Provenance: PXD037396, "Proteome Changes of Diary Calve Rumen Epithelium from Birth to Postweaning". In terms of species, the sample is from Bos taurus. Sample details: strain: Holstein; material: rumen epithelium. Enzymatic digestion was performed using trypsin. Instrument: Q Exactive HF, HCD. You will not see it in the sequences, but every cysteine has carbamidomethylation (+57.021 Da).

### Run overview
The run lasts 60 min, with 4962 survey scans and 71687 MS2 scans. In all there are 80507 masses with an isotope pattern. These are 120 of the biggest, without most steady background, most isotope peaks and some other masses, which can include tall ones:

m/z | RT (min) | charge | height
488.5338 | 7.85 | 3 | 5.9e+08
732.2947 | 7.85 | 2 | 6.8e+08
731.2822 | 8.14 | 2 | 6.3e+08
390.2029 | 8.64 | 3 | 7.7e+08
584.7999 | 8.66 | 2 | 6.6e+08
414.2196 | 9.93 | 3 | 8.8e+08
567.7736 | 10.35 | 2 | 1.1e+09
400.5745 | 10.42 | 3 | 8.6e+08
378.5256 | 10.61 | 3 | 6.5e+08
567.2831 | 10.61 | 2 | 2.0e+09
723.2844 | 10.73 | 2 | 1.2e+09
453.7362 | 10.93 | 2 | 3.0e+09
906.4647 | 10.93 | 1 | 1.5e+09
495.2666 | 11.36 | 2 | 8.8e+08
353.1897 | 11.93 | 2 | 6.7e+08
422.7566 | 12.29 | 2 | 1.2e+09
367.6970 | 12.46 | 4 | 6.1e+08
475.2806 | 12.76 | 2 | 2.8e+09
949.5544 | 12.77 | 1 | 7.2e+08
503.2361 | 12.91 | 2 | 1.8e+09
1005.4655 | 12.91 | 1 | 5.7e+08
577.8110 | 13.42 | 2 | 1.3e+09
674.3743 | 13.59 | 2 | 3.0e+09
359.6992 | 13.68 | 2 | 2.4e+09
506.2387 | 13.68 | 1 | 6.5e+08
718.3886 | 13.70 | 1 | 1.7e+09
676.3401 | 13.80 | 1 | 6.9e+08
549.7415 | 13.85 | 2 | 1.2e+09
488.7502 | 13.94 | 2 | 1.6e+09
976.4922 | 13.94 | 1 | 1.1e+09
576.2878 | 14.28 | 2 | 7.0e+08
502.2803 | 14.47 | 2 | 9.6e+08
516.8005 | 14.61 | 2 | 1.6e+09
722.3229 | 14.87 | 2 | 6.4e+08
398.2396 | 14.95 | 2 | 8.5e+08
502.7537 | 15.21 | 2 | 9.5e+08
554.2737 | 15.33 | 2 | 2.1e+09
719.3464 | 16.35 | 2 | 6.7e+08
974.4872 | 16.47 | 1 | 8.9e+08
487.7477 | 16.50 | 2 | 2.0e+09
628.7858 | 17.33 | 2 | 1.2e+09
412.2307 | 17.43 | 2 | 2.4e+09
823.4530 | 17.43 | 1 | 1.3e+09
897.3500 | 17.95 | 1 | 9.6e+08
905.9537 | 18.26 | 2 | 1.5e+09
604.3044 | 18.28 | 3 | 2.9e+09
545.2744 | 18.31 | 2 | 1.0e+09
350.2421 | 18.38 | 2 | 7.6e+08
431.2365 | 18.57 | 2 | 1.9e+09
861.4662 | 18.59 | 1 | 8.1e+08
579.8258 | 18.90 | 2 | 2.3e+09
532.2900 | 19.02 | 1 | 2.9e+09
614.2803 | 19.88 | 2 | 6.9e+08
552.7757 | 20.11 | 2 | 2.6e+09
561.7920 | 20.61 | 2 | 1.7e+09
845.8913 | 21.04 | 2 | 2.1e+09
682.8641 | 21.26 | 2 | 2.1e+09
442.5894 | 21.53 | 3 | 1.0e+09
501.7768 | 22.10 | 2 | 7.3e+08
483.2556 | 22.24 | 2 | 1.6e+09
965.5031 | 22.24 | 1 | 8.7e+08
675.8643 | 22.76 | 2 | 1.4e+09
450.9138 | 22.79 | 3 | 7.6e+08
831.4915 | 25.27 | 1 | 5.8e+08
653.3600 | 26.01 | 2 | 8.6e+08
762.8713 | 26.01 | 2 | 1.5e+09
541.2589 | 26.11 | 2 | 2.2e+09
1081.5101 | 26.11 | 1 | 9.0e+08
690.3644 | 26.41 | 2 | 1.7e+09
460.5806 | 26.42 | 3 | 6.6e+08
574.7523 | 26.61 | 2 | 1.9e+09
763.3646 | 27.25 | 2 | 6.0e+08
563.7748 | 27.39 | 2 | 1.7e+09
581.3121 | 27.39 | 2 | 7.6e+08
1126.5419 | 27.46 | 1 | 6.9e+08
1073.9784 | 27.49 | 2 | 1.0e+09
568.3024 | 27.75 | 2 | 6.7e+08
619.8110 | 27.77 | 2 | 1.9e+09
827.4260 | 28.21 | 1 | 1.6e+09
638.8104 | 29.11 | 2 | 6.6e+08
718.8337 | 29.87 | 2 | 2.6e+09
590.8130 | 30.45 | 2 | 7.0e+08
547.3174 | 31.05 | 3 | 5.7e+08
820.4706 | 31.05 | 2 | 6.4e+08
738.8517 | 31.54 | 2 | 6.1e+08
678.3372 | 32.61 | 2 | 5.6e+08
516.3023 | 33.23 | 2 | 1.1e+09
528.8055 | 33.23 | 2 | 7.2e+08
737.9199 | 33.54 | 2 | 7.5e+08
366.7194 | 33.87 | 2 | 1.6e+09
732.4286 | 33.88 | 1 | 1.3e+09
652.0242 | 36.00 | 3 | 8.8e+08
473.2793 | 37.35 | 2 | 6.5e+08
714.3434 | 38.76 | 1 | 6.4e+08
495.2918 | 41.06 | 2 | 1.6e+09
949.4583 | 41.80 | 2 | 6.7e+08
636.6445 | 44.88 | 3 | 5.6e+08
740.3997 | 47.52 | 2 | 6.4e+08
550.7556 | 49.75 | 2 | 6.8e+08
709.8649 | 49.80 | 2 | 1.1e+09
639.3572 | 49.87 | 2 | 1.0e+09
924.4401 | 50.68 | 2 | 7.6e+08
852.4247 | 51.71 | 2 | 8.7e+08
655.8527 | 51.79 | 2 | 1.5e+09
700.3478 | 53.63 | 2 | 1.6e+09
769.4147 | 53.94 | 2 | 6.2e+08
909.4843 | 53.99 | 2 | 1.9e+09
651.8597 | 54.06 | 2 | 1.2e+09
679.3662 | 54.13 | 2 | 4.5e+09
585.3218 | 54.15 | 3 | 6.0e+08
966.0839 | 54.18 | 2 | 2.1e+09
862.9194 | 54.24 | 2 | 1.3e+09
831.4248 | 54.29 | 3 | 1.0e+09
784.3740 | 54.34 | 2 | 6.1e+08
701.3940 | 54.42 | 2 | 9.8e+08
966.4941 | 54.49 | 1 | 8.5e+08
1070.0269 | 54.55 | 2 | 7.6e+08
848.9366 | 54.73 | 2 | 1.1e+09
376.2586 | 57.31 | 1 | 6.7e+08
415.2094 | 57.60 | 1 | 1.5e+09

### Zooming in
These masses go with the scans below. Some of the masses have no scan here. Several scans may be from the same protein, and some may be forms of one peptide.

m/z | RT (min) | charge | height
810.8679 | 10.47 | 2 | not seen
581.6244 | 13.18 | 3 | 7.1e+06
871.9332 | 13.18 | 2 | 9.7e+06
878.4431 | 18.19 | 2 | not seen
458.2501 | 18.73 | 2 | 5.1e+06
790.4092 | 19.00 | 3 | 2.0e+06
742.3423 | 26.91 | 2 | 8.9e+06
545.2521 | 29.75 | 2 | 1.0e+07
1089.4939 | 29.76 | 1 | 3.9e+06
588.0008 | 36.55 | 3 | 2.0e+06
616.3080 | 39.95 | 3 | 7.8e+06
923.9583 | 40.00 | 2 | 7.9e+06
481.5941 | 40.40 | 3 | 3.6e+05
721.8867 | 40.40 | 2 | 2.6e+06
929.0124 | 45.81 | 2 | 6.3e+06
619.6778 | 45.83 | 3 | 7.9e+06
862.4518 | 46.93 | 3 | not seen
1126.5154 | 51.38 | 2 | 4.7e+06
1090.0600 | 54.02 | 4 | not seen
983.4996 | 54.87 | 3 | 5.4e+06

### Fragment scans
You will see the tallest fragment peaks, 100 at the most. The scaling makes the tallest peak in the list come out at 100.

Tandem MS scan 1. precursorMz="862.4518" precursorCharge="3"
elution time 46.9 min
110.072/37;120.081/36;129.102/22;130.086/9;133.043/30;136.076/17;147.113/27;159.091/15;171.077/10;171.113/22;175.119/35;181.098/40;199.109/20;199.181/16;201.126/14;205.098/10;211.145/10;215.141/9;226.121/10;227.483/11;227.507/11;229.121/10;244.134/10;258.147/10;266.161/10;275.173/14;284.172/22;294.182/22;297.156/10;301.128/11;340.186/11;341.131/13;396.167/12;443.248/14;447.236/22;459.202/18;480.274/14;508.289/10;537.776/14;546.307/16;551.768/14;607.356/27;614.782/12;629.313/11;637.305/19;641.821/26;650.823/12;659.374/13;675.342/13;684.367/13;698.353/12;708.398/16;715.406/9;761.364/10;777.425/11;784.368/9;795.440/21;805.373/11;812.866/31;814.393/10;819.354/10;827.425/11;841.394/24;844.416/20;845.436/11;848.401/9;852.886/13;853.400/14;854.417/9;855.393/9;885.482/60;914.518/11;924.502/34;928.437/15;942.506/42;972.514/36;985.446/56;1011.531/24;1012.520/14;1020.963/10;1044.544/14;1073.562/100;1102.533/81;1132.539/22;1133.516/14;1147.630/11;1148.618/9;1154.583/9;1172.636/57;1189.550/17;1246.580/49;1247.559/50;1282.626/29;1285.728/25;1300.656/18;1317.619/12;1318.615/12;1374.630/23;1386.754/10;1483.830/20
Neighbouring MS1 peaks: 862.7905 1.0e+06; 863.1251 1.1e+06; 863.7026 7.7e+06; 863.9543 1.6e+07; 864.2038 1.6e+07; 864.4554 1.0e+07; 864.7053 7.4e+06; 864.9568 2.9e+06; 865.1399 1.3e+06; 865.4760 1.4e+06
Peaks accounted for: Imm-H at 110.07 | Imm-F at 120.08 | y(1)-H2O at 129.10 | y(1)-NH3 at 130.09 | Imm-C(cam) at 133.04 | Imm-Y at 136.08 | y(1) at 147.11 | internal-PT-CO at 171.11 | internal-PT-H2O at 181.10 | internal-PT at 199.11 | a(2) at 199.18 | internal-PL at 211.15 | internal-TL at 215.14 | internal-EV at 229.12 | internal-GVT at 258.15 | y(2)-H2O at 266.16 | y(2) at 284.17 | internal-YH at 301.13 | internal-PLE at 340.19 | y(7)++ at 443.25 | y(3) at 447.24 | b(5) at 508.29 | y(4) at 546.31 | b(10)++ at 551.77 | b(6) at 607.36 | b(12)-H2O++ at 641.82 | b(12)++ at 650.82 | y(5) at 675.34 | b(13)-H2O++ at 698.35 | b(7) at 708.40 | b(8)-H2O at 777.43 | b(8) at 795.44 | y(7) at 885.48 | b(9)-H2O at 924.50 | b(9) at 942.51 | y(8) at 972.51 | b(19)-H2O++ at 1011.53 | y(9) at 1073.56 | b(10) at 1102.53 | y(10) at 1172.64 | b(12)-H2O at 1282.63 | y(11) at 1285.73 | b(12) at 1300.66 | y(12) at 1386.75 | y(13) at 1483.83
Sequences that fit:
1. ILSHGVTSFCPTLVTSPLEVYHK (prob. 99%)
Protein: N-acetylglucosamine-6-phosphate deacetylase (AMDHD2, A7MBC0)

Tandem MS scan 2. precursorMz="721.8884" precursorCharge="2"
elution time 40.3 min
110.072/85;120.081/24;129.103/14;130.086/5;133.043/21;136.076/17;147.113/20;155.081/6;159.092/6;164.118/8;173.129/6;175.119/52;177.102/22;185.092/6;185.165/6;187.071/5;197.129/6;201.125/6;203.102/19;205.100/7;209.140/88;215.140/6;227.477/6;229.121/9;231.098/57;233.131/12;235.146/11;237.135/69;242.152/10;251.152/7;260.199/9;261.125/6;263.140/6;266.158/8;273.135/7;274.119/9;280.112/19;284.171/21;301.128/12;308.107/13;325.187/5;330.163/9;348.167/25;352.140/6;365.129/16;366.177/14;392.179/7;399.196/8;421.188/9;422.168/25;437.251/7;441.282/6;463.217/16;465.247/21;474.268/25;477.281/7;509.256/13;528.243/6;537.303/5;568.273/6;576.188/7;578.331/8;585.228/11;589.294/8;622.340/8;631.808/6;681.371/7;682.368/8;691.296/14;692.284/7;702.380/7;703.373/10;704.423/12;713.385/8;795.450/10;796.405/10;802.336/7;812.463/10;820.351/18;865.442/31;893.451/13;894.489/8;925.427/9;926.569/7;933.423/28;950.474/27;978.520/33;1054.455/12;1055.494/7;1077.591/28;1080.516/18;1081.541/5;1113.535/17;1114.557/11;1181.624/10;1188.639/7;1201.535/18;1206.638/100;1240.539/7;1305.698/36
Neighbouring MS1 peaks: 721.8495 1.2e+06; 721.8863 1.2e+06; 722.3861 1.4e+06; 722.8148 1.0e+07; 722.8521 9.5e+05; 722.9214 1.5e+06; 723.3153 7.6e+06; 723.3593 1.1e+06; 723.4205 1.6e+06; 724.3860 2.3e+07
Peaks accounted for: Imm-H at 110.07 | Imm-Y at 136.08 | y(1) at 175.12 | internal-AD at 187.07 | a(2) at 209.14 | b(2) at 237.14 | b(3)-H2O at 348.17 | b(3) at 366.18 | internal-YID at 392.18 | a(4) at 437.25 | b(4) at 465.25 | y(4) at 474.27 | b(5) at 578.33 | y(5) at 589.29 | y(6) at 702.38 | y(7) at 865.44 | y(8) at 978.52 | y(9) at 1077.59 | y(10) at 1206.64 | y(11) at 1305.70
Sequences that fit:
1. HVEVIYIDIADR (prob. 99%)
Protein: Phosphatidylinositol transfer protein alpha isoform (PITPNA, Q2HJ54)
Probable co-eluting peptide: TEVYGPMQNYLK (2+, m/z 721.85): y(1) at 147.11 | b(2) at 231.10 | y(2) at 260.20 | y(4) at 537.30 | y(6) at 796.41 | y(7) at 893.45 | y(8) at 950.47 | y(9) at 1113.54

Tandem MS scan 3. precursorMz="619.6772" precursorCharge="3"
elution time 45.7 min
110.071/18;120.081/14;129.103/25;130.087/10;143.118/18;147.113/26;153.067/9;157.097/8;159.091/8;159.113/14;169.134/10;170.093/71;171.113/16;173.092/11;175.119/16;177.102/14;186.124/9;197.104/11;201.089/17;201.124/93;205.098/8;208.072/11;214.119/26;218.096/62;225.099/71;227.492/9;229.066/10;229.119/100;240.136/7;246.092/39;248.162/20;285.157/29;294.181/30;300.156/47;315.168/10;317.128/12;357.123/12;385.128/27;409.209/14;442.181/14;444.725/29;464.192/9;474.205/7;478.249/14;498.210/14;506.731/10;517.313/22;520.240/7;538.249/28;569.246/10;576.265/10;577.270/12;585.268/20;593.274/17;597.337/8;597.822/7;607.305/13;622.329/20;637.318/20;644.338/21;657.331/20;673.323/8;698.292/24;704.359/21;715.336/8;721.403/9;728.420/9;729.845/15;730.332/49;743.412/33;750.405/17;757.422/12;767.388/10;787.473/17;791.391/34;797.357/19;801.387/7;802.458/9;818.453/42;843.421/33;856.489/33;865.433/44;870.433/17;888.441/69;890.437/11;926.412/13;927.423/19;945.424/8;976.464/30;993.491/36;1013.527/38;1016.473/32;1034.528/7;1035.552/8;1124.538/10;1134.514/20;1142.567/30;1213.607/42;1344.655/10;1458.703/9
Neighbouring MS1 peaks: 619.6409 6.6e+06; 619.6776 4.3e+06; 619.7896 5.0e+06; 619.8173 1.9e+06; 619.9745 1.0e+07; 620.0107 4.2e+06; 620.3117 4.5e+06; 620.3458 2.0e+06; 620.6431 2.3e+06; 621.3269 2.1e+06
Peaks accounted for: y(1)-H2O at 129.10 | y(1)-NH3 at 130.09 | y(1) at 147.11 | b(2) at 186.12 | y(6)-H2O++ at 315.17 | y(9)++ at 444.73 | b(12)-NH3++ at 597.34 | b(6) at 644.34 | y(7) at 704.36 | b(7) at 743.41 | y(8) at 791.39 | b(8) at 856.49 | y(9)-H2O at 870.43 | y(9) at 888.44
Sequences that fit:
1. GKLDMVVLLPSGSADNLK (prob. 90%)
Protein: Serpin family B member 12 (SERPINB12, E1BDF5)
Probable co-eluting peptide: NMQDLVEDFK (2+, m/z 619.79): b(2) at 246.09 | y(2) at 294.18 | y(3) at 409.21 | y(4) at 538.25 | y(5) at 637.32 | y(6) at 750.41 | y(7) at 865.43 | y(8) at 993.49 | y(9) at 1124.54

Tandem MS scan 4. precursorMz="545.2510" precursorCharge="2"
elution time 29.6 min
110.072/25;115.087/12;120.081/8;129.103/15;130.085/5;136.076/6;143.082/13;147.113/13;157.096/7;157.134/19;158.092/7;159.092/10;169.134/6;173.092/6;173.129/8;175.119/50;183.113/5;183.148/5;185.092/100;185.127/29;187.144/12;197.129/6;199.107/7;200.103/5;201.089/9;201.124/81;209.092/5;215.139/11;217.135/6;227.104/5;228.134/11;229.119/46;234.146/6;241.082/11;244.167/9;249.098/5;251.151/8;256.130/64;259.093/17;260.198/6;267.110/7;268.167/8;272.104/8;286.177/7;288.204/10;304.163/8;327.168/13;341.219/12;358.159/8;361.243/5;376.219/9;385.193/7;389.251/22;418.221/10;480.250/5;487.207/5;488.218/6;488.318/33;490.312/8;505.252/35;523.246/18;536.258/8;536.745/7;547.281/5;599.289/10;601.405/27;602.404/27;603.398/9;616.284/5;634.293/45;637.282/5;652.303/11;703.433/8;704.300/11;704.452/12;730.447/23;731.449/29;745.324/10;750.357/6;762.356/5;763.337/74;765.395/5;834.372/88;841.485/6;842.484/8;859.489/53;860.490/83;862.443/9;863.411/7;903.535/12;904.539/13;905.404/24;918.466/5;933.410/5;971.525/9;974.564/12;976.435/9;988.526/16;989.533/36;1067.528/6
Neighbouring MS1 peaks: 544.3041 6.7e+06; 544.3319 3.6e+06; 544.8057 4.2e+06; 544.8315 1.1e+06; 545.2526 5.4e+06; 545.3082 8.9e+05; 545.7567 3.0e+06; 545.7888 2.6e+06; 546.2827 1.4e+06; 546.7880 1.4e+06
Peaks accounted for: a(2) at 157.10 | y(1)-NH3 at 158.09 | Imm-W at 159.09 | y(1) at 175.12 | b(2) at 185.09 | a(3) at 228.13 | b(3) at 256.13 | b(4) at 327.17 | y(3) at 418.22 | y(4)-NH3 at 488.22 | y(4) at 505.25 | precursor-NH3++ at 536.75 | y(5)-H2O at 616.28 | y(5) at 634.29 | y(6)-H2O at 745.32 | y(6) at 763.34 | y(7) at 834.37 | y(8) at 905.40 | y(9) at 976.44
Sequences that fit:
1. (+42.01)-AAAAEESGWR (prob. 99%)
Protein: Pyrroline-5-carboxylate reductase 3 (PYCR3, Q58D08)
Probable co-eluting peptide: VEEEIVTLR (2+, m/z 544.31): b(2) at 229.12 | y(2) at 288.20 | b(3) at 358.16 | y(3) at 389.25 | b(4) at 487.21 | y(4) at 488.32 | y(5) at 601.41 | y(6) at 730.45 | y(7) at 859.49 | y(8) at 988.53

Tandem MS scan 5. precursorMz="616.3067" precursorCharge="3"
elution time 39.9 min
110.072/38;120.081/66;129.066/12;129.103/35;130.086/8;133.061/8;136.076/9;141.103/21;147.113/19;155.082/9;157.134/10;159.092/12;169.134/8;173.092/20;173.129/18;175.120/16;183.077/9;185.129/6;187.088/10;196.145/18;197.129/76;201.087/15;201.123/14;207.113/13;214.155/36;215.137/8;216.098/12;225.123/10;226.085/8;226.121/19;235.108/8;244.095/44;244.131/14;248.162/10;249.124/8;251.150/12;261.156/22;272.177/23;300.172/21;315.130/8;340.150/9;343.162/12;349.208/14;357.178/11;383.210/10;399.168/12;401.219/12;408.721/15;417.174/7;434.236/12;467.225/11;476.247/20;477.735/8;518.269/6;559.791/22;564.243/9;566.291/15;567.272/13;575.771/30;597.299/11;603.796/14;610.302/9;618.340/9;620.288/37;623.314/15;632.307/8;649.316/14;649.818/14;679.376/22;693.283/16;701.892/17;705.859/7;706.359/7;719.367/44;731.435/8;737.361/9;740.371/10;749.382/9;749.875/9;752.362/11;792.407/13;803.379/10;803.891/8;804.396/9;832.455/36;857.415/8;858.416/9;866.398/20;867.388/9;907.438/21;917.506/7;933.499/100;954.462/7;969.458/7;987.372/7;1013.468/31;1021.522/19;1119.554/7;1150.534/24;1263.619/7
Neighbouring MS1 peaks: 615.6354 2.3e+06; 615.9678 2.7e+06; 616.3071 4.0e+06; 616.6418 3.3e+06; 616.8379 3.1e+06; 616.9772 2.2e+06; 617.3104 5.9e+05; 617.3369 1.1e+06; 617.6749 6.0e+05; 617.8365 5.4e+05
Peaks accounted for: Imm-H at 110.07 | Imm-F at 120.08 | y(1)-H2O at 129.10 | y(1)-NH3 at 130.09 | y(1) at 147.11 | a(2) at 214.16 | b(2)-NH3 at 225.12 | y(2)-NH3 at 244.13 | y(2) at 261.16 | b(3)-NH3 at 340.15 | internal-DQV at 343.16 | b(3) at 357.18 | b(7)-H2O++ at 408.72 | b(4)-H2O at 467.23 | y(4) at 476.25 | b(5)-H2O at 566.29 | b(5)-NH3 at 567.27 | y(9)++ at 575.77 | b(10)-H2O++ at 603.80 | precursor-H2O+++ at 610.30 | y(5) at 623.31 | y(10)++ at 632.31 | b(6)-H2O at 679.38 | y(12)-NH3++ at 737.36 | y(6) at 752.36 | y(13)++ at 803.38 | y(7) at 866.40 | y(8) at 1013.47 | y(9) at 1150.53 | y(10) at 1263.62
Sequences that fit:
1. QIDQVLHFNEFSQNK (prob. 99%)
Protein: Serpin family B member 12 (SERPINB12, E1BDF5)

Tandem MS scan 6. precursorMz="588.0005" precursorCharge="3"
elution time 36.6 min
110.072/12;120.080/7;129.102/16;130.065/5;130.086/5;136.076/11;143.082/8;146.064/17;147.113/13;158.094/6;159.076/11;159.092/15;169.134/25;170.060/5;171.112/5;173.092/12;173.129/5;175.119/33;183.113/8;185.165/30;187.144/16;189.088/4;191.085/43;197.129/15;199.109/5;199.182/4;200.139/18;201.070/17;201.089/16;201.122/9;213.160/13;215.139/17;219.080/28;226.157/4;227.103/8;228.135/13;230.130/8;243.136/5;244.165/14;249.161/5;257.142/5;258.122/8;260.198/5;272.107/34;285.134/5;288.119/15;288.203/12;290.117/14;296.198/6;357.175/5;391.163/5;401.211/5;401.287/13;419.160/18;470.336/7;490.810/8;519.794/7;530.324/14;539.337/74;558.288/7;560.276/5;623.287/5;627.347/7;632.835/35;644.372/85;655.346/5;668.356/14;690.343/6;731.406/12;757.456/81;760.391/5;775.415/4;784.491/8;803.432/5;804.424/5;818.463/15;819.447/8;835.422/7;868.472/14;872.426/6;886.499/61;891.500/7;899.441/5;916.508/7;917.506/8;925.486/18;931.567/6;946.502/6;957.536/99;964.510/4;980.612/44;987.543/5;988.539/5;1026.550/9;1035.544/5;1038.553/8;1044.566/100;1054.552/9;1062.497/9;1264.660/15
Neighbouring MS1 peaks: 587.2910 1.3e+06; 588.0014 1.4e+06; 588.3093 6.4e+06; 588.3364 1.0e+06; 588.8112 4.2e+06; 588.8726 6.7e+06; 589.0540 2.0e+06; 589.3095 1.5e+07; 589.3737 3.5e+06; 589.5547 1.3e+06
Peaks accounted for: Imm-H at 110.07 | y(1)-NH3 at 158.09 | y(1) at 175.12 | a(2) at 185.17 | b(2) at 213.16 | y(2) at 288.20 | b(3)-H2O at 296.20 | internal-QEV at 357.18 | y(9)++ at 519.79 | y(5)-NH3 at 627.35 | y(11)++ at 632.84 | y(5) at 644.37 | y(12)++ at 668.36 | y(6) at 731.41 | y(14)++ at 775.42 | y(7) at 868.47 | y(8) at 925.49 | y(11) at 1264.66
Sequences that fit:
1. IVTLAPELGHSQEVIR (prob. 99%)
Protein: N-acetylglucosamine-6-phosphate deacetylase (AMDHD2, A7MBC0)
Probable co-eluting peptide: MSAEINEIIR (2+, m/z 588.31): b(2) at 219.08 | b(3) at 290.12 | y(3) at 401.29 | b(4) at 419.16 | y(6) at 757.46 | y(7) at 886.50 | y(8) at 957.54 | y(9) at 1044.57

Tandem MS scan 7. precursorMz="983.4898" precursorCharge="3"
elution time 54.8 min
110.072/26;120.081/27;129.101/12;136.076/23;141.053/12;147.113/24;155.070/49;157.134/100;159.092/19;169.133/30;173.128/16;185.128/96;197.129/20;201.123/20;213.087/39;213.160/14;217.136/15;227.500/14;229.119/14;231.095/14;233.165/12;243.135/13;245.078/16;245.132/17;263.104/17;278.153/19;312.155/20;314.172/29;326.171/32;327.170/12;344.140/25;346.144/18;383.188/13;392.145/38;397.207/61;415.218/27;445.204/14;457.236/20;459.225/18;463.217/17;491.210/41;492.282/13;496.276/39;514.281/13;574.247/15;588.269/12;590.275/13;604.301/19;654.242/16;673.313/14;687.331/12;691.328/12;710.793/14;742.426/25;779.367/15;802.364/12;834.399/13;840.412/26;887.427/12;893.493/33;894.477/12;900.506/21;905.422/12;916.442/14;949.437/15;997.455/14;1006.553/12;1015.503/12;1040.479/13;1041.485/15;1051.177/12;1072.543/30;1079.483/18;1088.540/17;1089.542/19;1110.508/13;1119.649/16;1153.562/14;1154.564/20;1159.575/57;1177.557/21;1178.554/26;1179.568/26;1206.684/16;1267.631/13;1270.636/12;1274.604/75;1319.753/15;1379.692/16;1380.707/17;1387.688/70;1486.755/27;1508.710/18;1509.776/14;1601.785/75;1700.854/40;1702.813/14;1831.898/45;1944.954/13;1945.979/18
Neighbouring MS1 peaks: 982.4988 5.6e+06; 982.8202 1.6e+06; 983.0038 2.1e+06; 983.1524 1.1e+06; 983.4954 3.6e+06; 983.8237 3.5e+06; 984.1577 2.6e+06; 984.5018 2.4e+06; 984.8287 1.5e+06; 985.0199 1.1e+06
Peaks accounted for: Imm-H at 110.07 | Imm-F at 120.08 | y(1)-H2O at 129.10 | y(1) at 147.11 | a(2) at 157.13 | internal-TV-CO at 173.13 | b(2) at 185.13 | internal-TV at 201.12 | internal-VI at 213.16 | internal-IM-CO at 217.14 | internal-EV at 229.12 | internal-LE at 243.14 | internal-DE at 245.08 | internal-IM at 245.13 | internal-FD at 263.10 | y(2) at 278.15 | b(3) at 314.17 | internal-MVD at 346.14 | internal-FDE at 392.15 | b(4)-H2O at 397.21 | b(4) at 415.22 | internal-IMVD at 459.23 | internal-TVFD at 463.22 | internal-VFDE at 491.21 | y(4) at 492.28 | b(5)-H2O at 496.28 | b(5) at 514.28 | y(6) at 742.43 | y(8) at 900.51 | b(8) at 905.42 | y(17)++ at 916.44 | y(10) at 1072.54 | y(11) at 1159.58 | y(23)++ at 1267.63 | y(12) at 1274.60 | y(13) at 1387.69 | y(14) at 1486.76 | y(15) at 1601.79 | y(16) at 1700.85 | y(17) at 1831.90 | y(18) at 1944.95
Sequences that fit:
1. ALETVFDEVIMVDVLDSGDSAHLTLMK (prob. 99%)
Protein: glycogenin glucosyltransferase (GYG1, A0A3Q1M6X0)

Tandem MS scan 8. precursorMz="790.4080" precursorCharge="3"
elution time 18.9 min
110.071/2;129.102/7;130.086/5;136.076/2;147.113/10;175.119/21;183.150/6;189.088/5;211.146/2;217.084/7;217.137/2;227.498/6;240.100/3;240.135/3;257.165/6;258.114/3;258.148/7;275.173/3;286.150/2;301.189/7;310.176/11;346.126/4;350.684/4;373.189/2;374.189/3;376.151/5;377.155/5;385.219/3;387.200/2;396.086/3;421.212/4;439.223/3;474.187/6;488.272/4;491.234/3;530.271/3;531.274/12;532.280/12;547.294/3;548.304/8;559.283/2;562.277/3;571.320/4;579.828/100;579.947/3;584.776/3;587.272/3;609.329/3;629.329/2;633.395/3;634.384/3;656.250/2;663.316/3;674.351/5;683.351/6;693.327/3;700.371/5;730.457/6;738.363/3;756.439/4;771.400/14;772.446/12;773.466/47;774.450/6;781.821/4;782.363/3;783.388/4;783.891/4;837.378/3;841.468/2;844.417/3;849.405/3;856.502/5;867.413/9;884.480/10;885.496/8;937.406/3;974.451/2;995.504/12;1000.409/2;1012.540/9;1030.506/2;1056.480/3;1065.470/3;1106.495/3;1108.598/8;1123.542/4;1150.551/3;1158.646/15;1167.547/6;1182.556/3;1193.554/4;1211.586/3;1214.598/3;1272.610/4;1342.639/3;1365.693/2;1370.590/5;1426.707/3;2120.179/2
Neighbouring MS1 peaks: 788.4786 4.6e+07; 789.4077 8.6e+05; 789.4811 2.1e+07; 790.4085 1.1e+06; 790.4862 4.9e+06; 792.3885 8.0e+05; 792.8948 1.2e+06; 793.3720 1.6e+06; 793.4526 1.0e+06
Peaks accounted for: -
Sequences that fit: unassigned
A peptide near this m/z would explain some peaks: SEEQLKEEGIEYK (2+, m/z 791.38): y(1) at 147.11 | y(2) at 310.18 | b(3) at 346.13 | b(4) at 474.19 | y(5) at 609.33 | y(6) at 738.36 | y(7) at 867.41 | y(8) at 995.50 | y(11) at 1365.69

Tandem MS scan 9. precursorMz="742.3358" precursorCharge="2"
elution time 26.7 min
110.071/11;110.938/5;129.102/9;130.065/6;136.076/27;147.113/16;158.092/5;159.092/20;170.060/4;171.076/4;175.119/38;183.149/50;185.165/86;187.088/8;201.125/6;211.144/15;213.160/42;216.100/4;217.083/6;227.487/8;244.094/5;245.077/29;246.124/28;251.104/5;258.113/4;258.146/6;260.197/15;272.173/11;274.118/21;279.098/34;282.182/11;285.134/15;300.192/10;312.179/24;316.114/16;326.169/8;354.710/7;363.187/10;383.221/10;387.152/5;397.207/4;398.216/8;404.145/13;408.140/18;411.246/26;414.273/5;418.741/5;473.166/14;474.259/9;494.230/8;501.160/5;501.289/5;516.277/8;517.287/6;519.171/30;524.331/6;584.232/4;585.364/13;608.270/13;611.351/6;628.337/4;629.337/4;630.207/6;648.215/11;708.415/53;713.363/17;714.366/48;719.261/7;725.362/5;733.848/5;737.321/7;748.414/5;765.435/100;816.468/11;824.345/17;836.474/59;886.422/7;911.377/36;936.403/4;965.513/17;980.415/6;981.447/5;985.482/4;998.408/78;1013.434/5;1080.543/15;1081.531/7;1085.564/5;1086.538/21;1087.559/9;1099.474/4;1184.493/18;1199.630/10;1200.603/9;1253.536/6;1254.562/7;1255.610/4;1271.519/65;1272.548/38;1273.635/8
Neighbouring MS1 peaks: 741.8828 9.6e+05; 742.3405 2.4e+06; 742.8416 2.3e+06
Peaks accounted for: y(1)-H2O at 129.10 | y(1) at 147.11 | Imm-W at 159.09 | a(2) at 185.17 | b(2) at 213.16 | y(2)-H2O at 258.15 | b(3)-H2O at 282.18 | b(3) at 300.19 | y(3) at 363.19 | y(4) at 494.23 | y(10)-NH3++ at 584.23 | y(5) at 608.27 | y(7) at 824.35 | y(8) at 911.38 | y(9) at 998.41 | y(10) at 1184.49 | y(11) at 1271.52
Sequences that fit:
1. LVSWSSSENMSEK (prob. 99%)
Protein: Serpin family B member 12 (SERPINB12, E1BDF5)

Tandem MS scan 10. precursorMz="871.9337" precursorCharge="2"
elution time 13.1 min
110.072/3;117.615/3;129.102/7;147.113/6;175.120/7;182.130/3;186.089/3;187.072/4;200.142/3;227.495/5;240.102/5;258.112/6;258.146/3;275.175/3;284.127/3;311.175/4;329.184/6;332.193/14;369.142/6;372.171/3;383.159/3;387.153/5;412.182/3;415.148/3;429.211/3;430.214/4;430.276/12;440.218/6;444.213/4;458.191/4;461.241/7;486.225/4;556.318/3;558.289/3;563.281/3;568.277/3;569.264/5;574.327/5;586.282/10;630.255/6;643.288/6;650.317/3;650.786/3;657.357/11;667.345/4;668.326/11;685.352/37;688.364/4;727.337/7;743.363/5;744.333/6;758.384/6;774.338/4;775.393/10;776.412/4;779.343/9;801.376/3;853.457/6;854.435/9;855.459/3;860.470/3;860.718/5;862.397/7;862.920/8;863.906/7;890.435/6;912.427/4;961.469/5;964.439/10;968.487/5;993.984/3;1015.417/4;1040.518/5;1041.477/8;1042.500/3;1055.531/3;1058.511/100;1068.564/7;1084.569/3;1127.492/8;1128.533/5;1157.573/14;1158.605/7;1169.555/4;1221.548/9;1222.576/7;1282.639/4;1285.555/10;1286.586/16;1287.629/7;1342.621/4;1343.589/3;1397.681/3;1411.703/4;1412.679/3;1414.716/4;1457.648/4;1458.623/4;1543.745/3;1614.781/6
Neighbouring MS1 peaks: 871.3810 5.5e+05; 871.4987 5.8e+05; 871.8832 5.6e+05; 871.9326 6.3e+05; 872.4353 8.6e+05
Peaks accounted for: y(1)-H2O at 129.10 | y(1) at 147.11 | b(2)-H2O at 182.13 | internal-GQ at 186.09 | internal-AD at 187.07 | b(2) at 200.14 | internal-EQ-H2O at 240.10 | internal-EQ at 258.11 | y(2)-NH3 at 258.15 | y(2) at 275.18 | internal-PAD at 284.13 | b(3)-H2O at 311.18 | b(3) at 329.18 | y(3) at 332.19 | internal-EQE-H2O at 369.14 | internal-EQE at 387.15 | b(4)-NH3 at 440.22 | y(4)-NH3 at 444.21 | internal-AEQE at 458.19 | y(4) at 461.24 | internal-EQEV at 486.23 | y(5)-H2O at 556.32 | b(5)-H2O at 568.28 | b(5)-NH3 at 569.26 | y(5) at 574.33 | b(5) at 586.28 | b(6)-H2O at 667.35 | b(6)-NH3 at 668.33 | b(6) at 685.35 | y(6) at 688.36 | y(7)-NH3 at 758.38 | y(7) at 775.39 | b(8) at 853.46 | precursor-H2O++ at 862.92 | y(8) at 890.44 | y(9) at 961.47 | b(9) at 968.49 | y(10)-H2O at 1040.52 | y(10)-NH3 at 1041.48 | b(10) at 1055.53 | y(10) at 1058.51 | y(11) at 1157.57 | b(11) at 1169.56 | b(12) at 1282.64 | y(13)-NH3 at 1397.68 | b(13) at 1411.70 | y(13) at 1414.72 | y(14) at 1543.75 | y(15) at 1614.78
Sequences that fit:
1. KAEQEVPADSNLEGQK (prob. 99%)
Protein: Serpin family B member 12 (SERPINB12, E1BDF5)

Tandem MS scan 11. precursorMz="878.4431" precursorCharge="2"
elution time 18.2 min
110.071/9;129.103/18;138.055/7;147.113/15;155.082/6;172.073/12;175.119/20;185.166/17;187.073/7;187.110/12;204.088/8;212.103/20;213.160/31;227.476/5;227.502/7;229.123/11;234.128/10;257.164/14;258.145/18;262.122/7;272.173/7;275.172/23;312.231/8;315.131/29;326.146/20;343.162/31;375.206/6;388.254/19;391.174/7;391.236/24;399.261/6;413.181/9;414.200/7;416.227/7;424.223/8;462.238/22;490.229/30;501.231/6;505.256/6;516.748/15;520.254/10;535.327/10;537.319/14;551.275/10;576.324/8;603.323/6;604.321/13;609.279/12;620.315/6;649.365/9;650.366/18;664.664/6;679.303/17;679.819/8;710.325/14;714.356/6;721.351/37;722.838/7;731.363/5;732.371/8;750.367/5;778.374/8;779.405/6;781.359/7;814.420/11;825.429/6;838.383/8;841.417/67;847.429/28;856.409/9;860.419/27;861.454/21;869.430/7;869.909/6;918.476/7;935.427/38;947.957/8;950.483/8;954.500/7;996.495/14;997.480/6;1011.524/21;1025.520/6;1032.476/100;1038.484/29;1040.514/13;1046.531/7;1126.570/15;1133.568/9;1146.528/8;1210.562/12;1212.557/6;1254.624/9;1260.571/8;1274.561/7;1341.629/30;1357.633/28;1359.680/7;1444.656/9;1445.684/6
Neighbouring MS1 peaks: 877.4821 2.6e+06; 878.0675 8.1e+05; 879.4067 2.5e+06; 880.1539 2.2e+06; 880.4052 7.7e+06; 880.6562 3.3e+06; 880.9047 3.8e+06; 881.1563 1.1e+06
Peaks accounted for: y(1)-H2O at 129.10 | y(1) at 147.11 | a(2) at 185.17 | b(2) at 213.16 | y(2)-H2O at 257.16 | y(2)-NH3 at 258.15 | y(2) at 275.17 | b(3) at 312.23 | internal-PNN at 326.15 | b(4) at 399.26 | internal-SPNN at 413.18 | internal-PGATS at 414.20 | internal-PPGAT at 424.22 | internal-PGATSS at 501.23 | y(10)++ at 516.75 | internal-PNNPP at 520.25 | y(5) at 609.28 | y(13)++ at 679.30 | y(6) at 710.33 | y(14)++ at 722.84 | y(7) at 781.36 | y(8) at 838.38 | precursor-H2O++ at 869.43 | precursor-NH3++ at 869.91 | y(9) at 935.43 | y(10) at 1032.48 | y(11) at 1146.53 | y(12) at 1260.57 | y(13) at 1357.63 | y(14) at 1444.66
Sequences that fit:
1. VLVSPNNPPGATSSCQK (prob. 99%)
Protein: General vesicular transport factor p115 (USO1, P41541)

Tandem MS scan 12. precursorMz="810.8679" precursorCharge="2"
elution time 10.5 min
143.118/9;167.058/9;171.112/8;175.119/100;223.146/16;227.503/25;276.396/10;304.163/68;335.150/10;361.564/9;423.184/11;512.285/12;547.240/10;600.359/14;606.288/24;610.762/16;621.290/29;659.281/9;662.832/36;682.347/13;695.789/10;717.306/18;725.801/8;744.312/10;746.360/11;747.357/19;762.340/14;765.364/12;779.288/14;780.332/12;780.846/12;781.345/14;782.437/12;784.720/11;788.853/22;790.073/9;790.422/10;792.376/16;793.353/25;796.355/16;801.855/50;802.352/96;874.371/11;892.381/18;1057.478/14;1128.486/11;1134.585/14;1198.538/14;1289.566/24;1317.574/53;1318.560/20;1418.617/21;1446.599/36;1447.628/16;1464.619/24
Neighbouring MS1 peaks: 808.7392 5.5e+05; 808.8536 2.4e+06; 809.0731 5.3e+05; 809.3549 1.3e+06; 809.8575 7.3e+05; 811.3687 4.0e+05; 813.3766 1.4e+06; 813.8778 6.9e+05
Peaks accounted for: a(2) at 143.12 | b(2) at 171.11 | y(1) at 175.12 | y(2) at 304.16 | b(4) at 423.18 | y(4) at 547.24 | b(12)++ at 659.28 | y(12)-NH3++ at 717.31 | y(12)++ at 725.80 | y(6) at 747.36 | precursor-H2O++ at 801.86 | precursor-NH3++ at 802.35 | b(8) at 874.37 | y(10) at 1198.54 | a(12) at 1289.57 | b(12) at 1317.57 | b(13) at 1446.60
Sequences that fit:
1. AVTEQGHELSNEER with a sodium ion in place of a proton (+21.982 Da); the site is not settled (prob. 30%)
Protein: 14-3-3 protein beta/alpha (YWHAB, P68250), if the peptide is right

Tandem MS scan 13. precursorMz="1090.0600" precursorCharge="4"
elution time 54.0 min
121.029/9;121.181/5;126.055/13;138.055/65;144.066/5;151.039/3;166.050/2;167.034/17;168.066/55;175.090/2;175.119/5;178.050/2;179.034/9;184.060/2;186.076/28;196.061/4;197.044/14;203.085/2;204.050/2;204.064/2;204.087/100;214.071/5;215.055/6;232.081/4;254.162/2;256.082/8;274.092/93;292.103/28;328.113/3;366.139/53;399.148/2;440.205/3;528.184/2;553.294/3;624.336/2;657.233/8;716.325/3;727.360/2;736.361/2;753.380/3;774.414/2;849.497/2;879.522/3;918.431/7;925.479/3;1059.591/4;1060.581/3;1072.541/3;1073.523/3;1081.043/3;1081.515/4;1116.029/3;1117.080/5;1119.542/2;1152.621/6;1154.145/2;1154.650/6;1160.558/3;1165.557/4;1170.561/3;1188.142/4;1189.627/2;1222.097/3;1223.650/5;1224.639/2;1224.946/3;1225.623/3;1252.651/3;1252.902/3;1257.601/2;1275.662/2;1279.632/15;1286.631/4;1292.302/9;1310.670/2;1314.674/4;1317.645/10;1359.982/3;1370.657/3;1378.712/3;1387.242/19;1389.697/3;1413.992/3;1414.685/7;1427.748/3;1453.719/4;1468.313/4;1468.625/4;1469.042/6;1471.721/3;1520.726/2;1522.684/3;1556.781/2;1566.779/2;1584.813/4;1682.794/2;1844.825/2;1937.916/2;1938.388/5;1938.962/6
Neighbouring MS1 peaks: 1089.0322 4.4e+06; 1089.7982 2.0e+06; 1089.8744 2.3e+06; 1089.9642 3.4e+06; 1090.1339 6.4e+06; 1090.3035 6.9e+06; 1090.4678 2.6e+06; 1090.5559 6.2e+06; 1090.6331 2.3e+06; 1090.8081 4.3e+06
Peaks accounted for: a(2) at 175.09 | y(1) at 175.12 | b(2) at 203.09 | b(14)-H2O++ at 727.36 | b(14)++ at 736.36 | y(15)++ at 849.50 | y(7) at 879.52 | y(18)++ at 1059.59 | b(10)-H2O at 1081.52 | y(20)++ at 1152.62 | b(11) at 1170.56 | y(21)++ at 1188.14 | y(22)++ at 1223.65 | b(35)+++ at 1224.95 | b(12) at 1257.60 | b(13) at 1370.66 | y(25)-NH3++ at 1378.71 | y(25)++ at 1387.24 | b(14)-H2O at 1453.72 | b(14) at 1471.72 | b(15)-H2O at 1566.78 | b(15) at 1584.81
Sequences that fit:
1. AMAVLTDHPYASLTLPDDAAADCLFLRPGQPGLPPFLLHR (prob. 90%)
Protein: Putative hydrolase DDAH2 (DDAH2, Q3SX44)

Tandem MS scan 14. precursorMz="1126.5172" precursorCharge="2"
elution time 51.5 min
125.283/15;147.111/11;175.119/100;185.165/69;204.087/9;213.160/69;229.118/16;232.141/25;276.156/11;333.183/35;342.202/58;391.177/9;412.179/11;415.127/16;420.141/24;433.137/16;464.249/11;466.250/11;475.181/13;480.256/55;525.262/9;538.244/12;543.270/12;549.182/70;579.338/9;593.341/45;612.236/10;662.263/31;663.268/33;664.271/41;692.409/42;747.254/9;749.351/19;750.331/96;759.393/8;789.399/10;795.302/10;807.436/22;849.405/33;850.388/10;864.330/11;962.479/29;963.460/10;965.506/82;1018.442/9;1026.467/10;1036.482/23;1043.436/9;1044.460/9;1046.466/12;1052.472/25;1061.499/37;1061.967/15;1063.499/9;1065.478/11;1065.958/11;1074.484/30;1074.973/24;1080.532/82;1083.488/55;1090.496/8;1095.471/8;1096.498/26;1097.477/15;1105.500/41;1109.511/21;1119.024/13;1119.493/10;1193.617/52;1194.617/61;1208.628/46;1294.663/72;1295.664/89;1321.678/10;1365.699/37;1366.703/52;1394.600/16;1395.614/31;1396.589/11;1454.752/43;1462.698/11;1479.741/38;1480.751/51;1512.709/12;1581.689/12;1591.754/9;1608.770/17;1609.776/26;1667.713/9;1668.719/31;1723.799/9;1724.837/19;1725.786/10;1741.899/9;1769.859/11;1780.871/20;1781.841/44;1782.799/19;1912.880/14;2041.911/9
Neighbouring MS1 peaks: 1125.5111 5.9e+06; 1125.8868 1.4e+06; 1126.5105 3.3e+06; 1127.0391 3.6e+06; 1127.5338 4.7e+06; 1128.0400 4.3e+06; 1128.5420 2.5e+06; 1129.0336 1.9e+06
Peaks accounted for: -
Sequences that fit: not identified

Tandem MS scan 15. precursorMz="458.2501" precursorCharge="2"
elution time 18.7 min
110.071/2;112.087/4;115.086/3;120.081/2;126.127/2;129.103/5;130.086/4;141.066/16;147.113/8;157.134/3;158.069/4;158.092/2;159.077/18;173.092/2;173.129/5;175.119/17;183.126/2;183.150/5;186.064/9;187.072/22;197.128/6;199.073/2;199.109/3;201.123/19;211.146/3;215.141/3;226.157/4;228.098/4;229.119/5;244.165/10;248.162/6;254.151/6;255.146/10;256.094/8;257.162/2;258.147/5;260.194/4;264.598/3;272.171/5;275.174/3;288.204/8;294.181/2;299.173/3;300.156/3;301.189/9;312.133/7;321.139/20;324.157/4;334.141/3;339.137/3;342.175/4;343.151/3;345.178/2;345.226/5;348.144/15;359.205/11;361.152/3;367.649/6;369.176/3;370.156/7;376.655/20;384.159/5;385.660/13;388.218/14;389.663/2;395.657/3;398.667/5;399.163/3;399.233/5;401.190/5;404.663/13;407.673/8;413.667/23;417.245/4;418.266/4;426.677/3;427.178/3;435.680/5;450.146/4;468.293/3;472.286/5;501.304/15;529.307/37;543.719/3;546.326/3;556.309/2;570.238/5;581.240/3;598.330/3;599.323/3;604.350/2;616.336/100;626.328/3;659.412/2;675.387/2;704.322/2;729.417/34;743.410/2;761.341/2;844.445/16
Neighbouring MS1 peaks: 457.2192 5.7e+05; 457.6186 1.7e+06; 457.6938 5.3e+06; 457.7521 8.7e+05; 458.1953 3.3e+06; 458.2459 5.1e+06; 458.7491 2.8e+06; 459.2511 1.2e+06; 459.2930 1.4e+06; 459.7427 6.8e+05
Peaks accounted for: Imm-R-NH3 at 112.09 | y(1)-NH3 at 158.09 | a(2) at 159.08 | y(1) at 175.12 | b(2) at 187.07 | y(2)-NH3 at 255.15 | y(2) at 272.17 | b(3) at 300.16 | y(3)-NH3 at 342.18 | internal-SGIS at 345.18 | y(3) at 359.21 | b(4)-H2O at 369.18 | y(4) at 472.29 | y(5) at 529.31 | y(6)-H2O at 598.33 | y(6)-NH3 at 599.32 | y(6) at 616.34 | y(7) at 729.42 | y(8) at 844.45
Sequences that fit:
1. ADLSGISPR (prob. 99%)
Protein: Serpin family B member 12 (SERPINB12, E1BDF5)

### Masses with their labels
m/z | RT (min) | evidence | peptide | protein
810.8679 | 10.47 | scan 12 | AVTEQGHELSNEER plus a sodium ion in place of a proton (+21.982 Da), site not determined (only a guess) | YWHAB, if the peptide is right
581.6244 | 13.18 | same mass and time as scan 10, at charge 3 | KAEQEVPADSNLEGQK | SERPINB12
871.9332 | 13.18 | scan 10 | KAEQEVPADSNLEGQK | SERPINB12
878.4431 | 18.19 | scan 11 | VLVSPNNPPGATSSCQK | USO1
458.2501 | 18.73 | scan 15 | ADLSGISPR | SERPINB12
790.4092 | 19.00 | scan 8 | unknown | -
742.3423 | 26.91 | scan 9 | LVSWSSSENMSEK | SERPINB12
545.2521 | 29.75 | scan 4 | (+42.01)-AAAAEESGWR | PYCR3
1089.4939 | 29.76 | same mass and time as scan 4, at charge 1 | (+42.01)-AAAAEESGWR | PYCR3
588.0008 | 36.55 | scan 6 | IVTLAPELGHSQEVIR | AMDHD2
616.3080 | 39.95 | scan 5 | QIDQVLHFNEFSQNK | SERPINB12
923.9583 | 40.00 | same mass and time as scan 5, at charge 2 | QIDQVLHFNEFSQNK | SERPINB12
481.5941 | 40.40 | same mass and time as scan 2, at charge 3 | HVEVIYIDIADR | PITPNA
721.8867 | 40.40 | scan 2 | HVEVIYIDIADR | PITPNA
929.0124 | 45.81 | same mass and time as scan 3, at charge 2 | GKLDMVVLLPSGSADNLK | SERPINB12
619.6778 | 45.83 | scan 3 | GKLDMVVLLPSGSADNLK | SERPINB12
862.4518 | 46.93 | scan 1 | ILSHGVTSFCPTLVTSPLEVYHK | AMDHD2
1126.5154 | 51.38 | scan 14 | unknown | -
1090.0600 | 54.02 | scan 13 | AMAVLTDHPYASLTLPDDAAADCLFLRPGQPGLPPFLLHR | DDAH2
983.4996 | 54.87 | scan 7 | ALETVFDEVIMVDVLDSGDSAHLTLMK | GYG1

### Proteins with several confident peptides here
- Scans 1 and 6: 2 peptides of N-acetylglucosamine-6-phosphate deacetylase (AMDHD2, A7MBC0). These scans cover residues 98-120 and 183-198 of its 409 residues.
- Scans 3, 5, 9, 10 and 15: 5 peptides of Serpin family B member 12 (SERPINB12, E1BDF5). These scans cover residues 53-67, 77-92, 270-287, 301-313 and 348-356 of its 425 residues.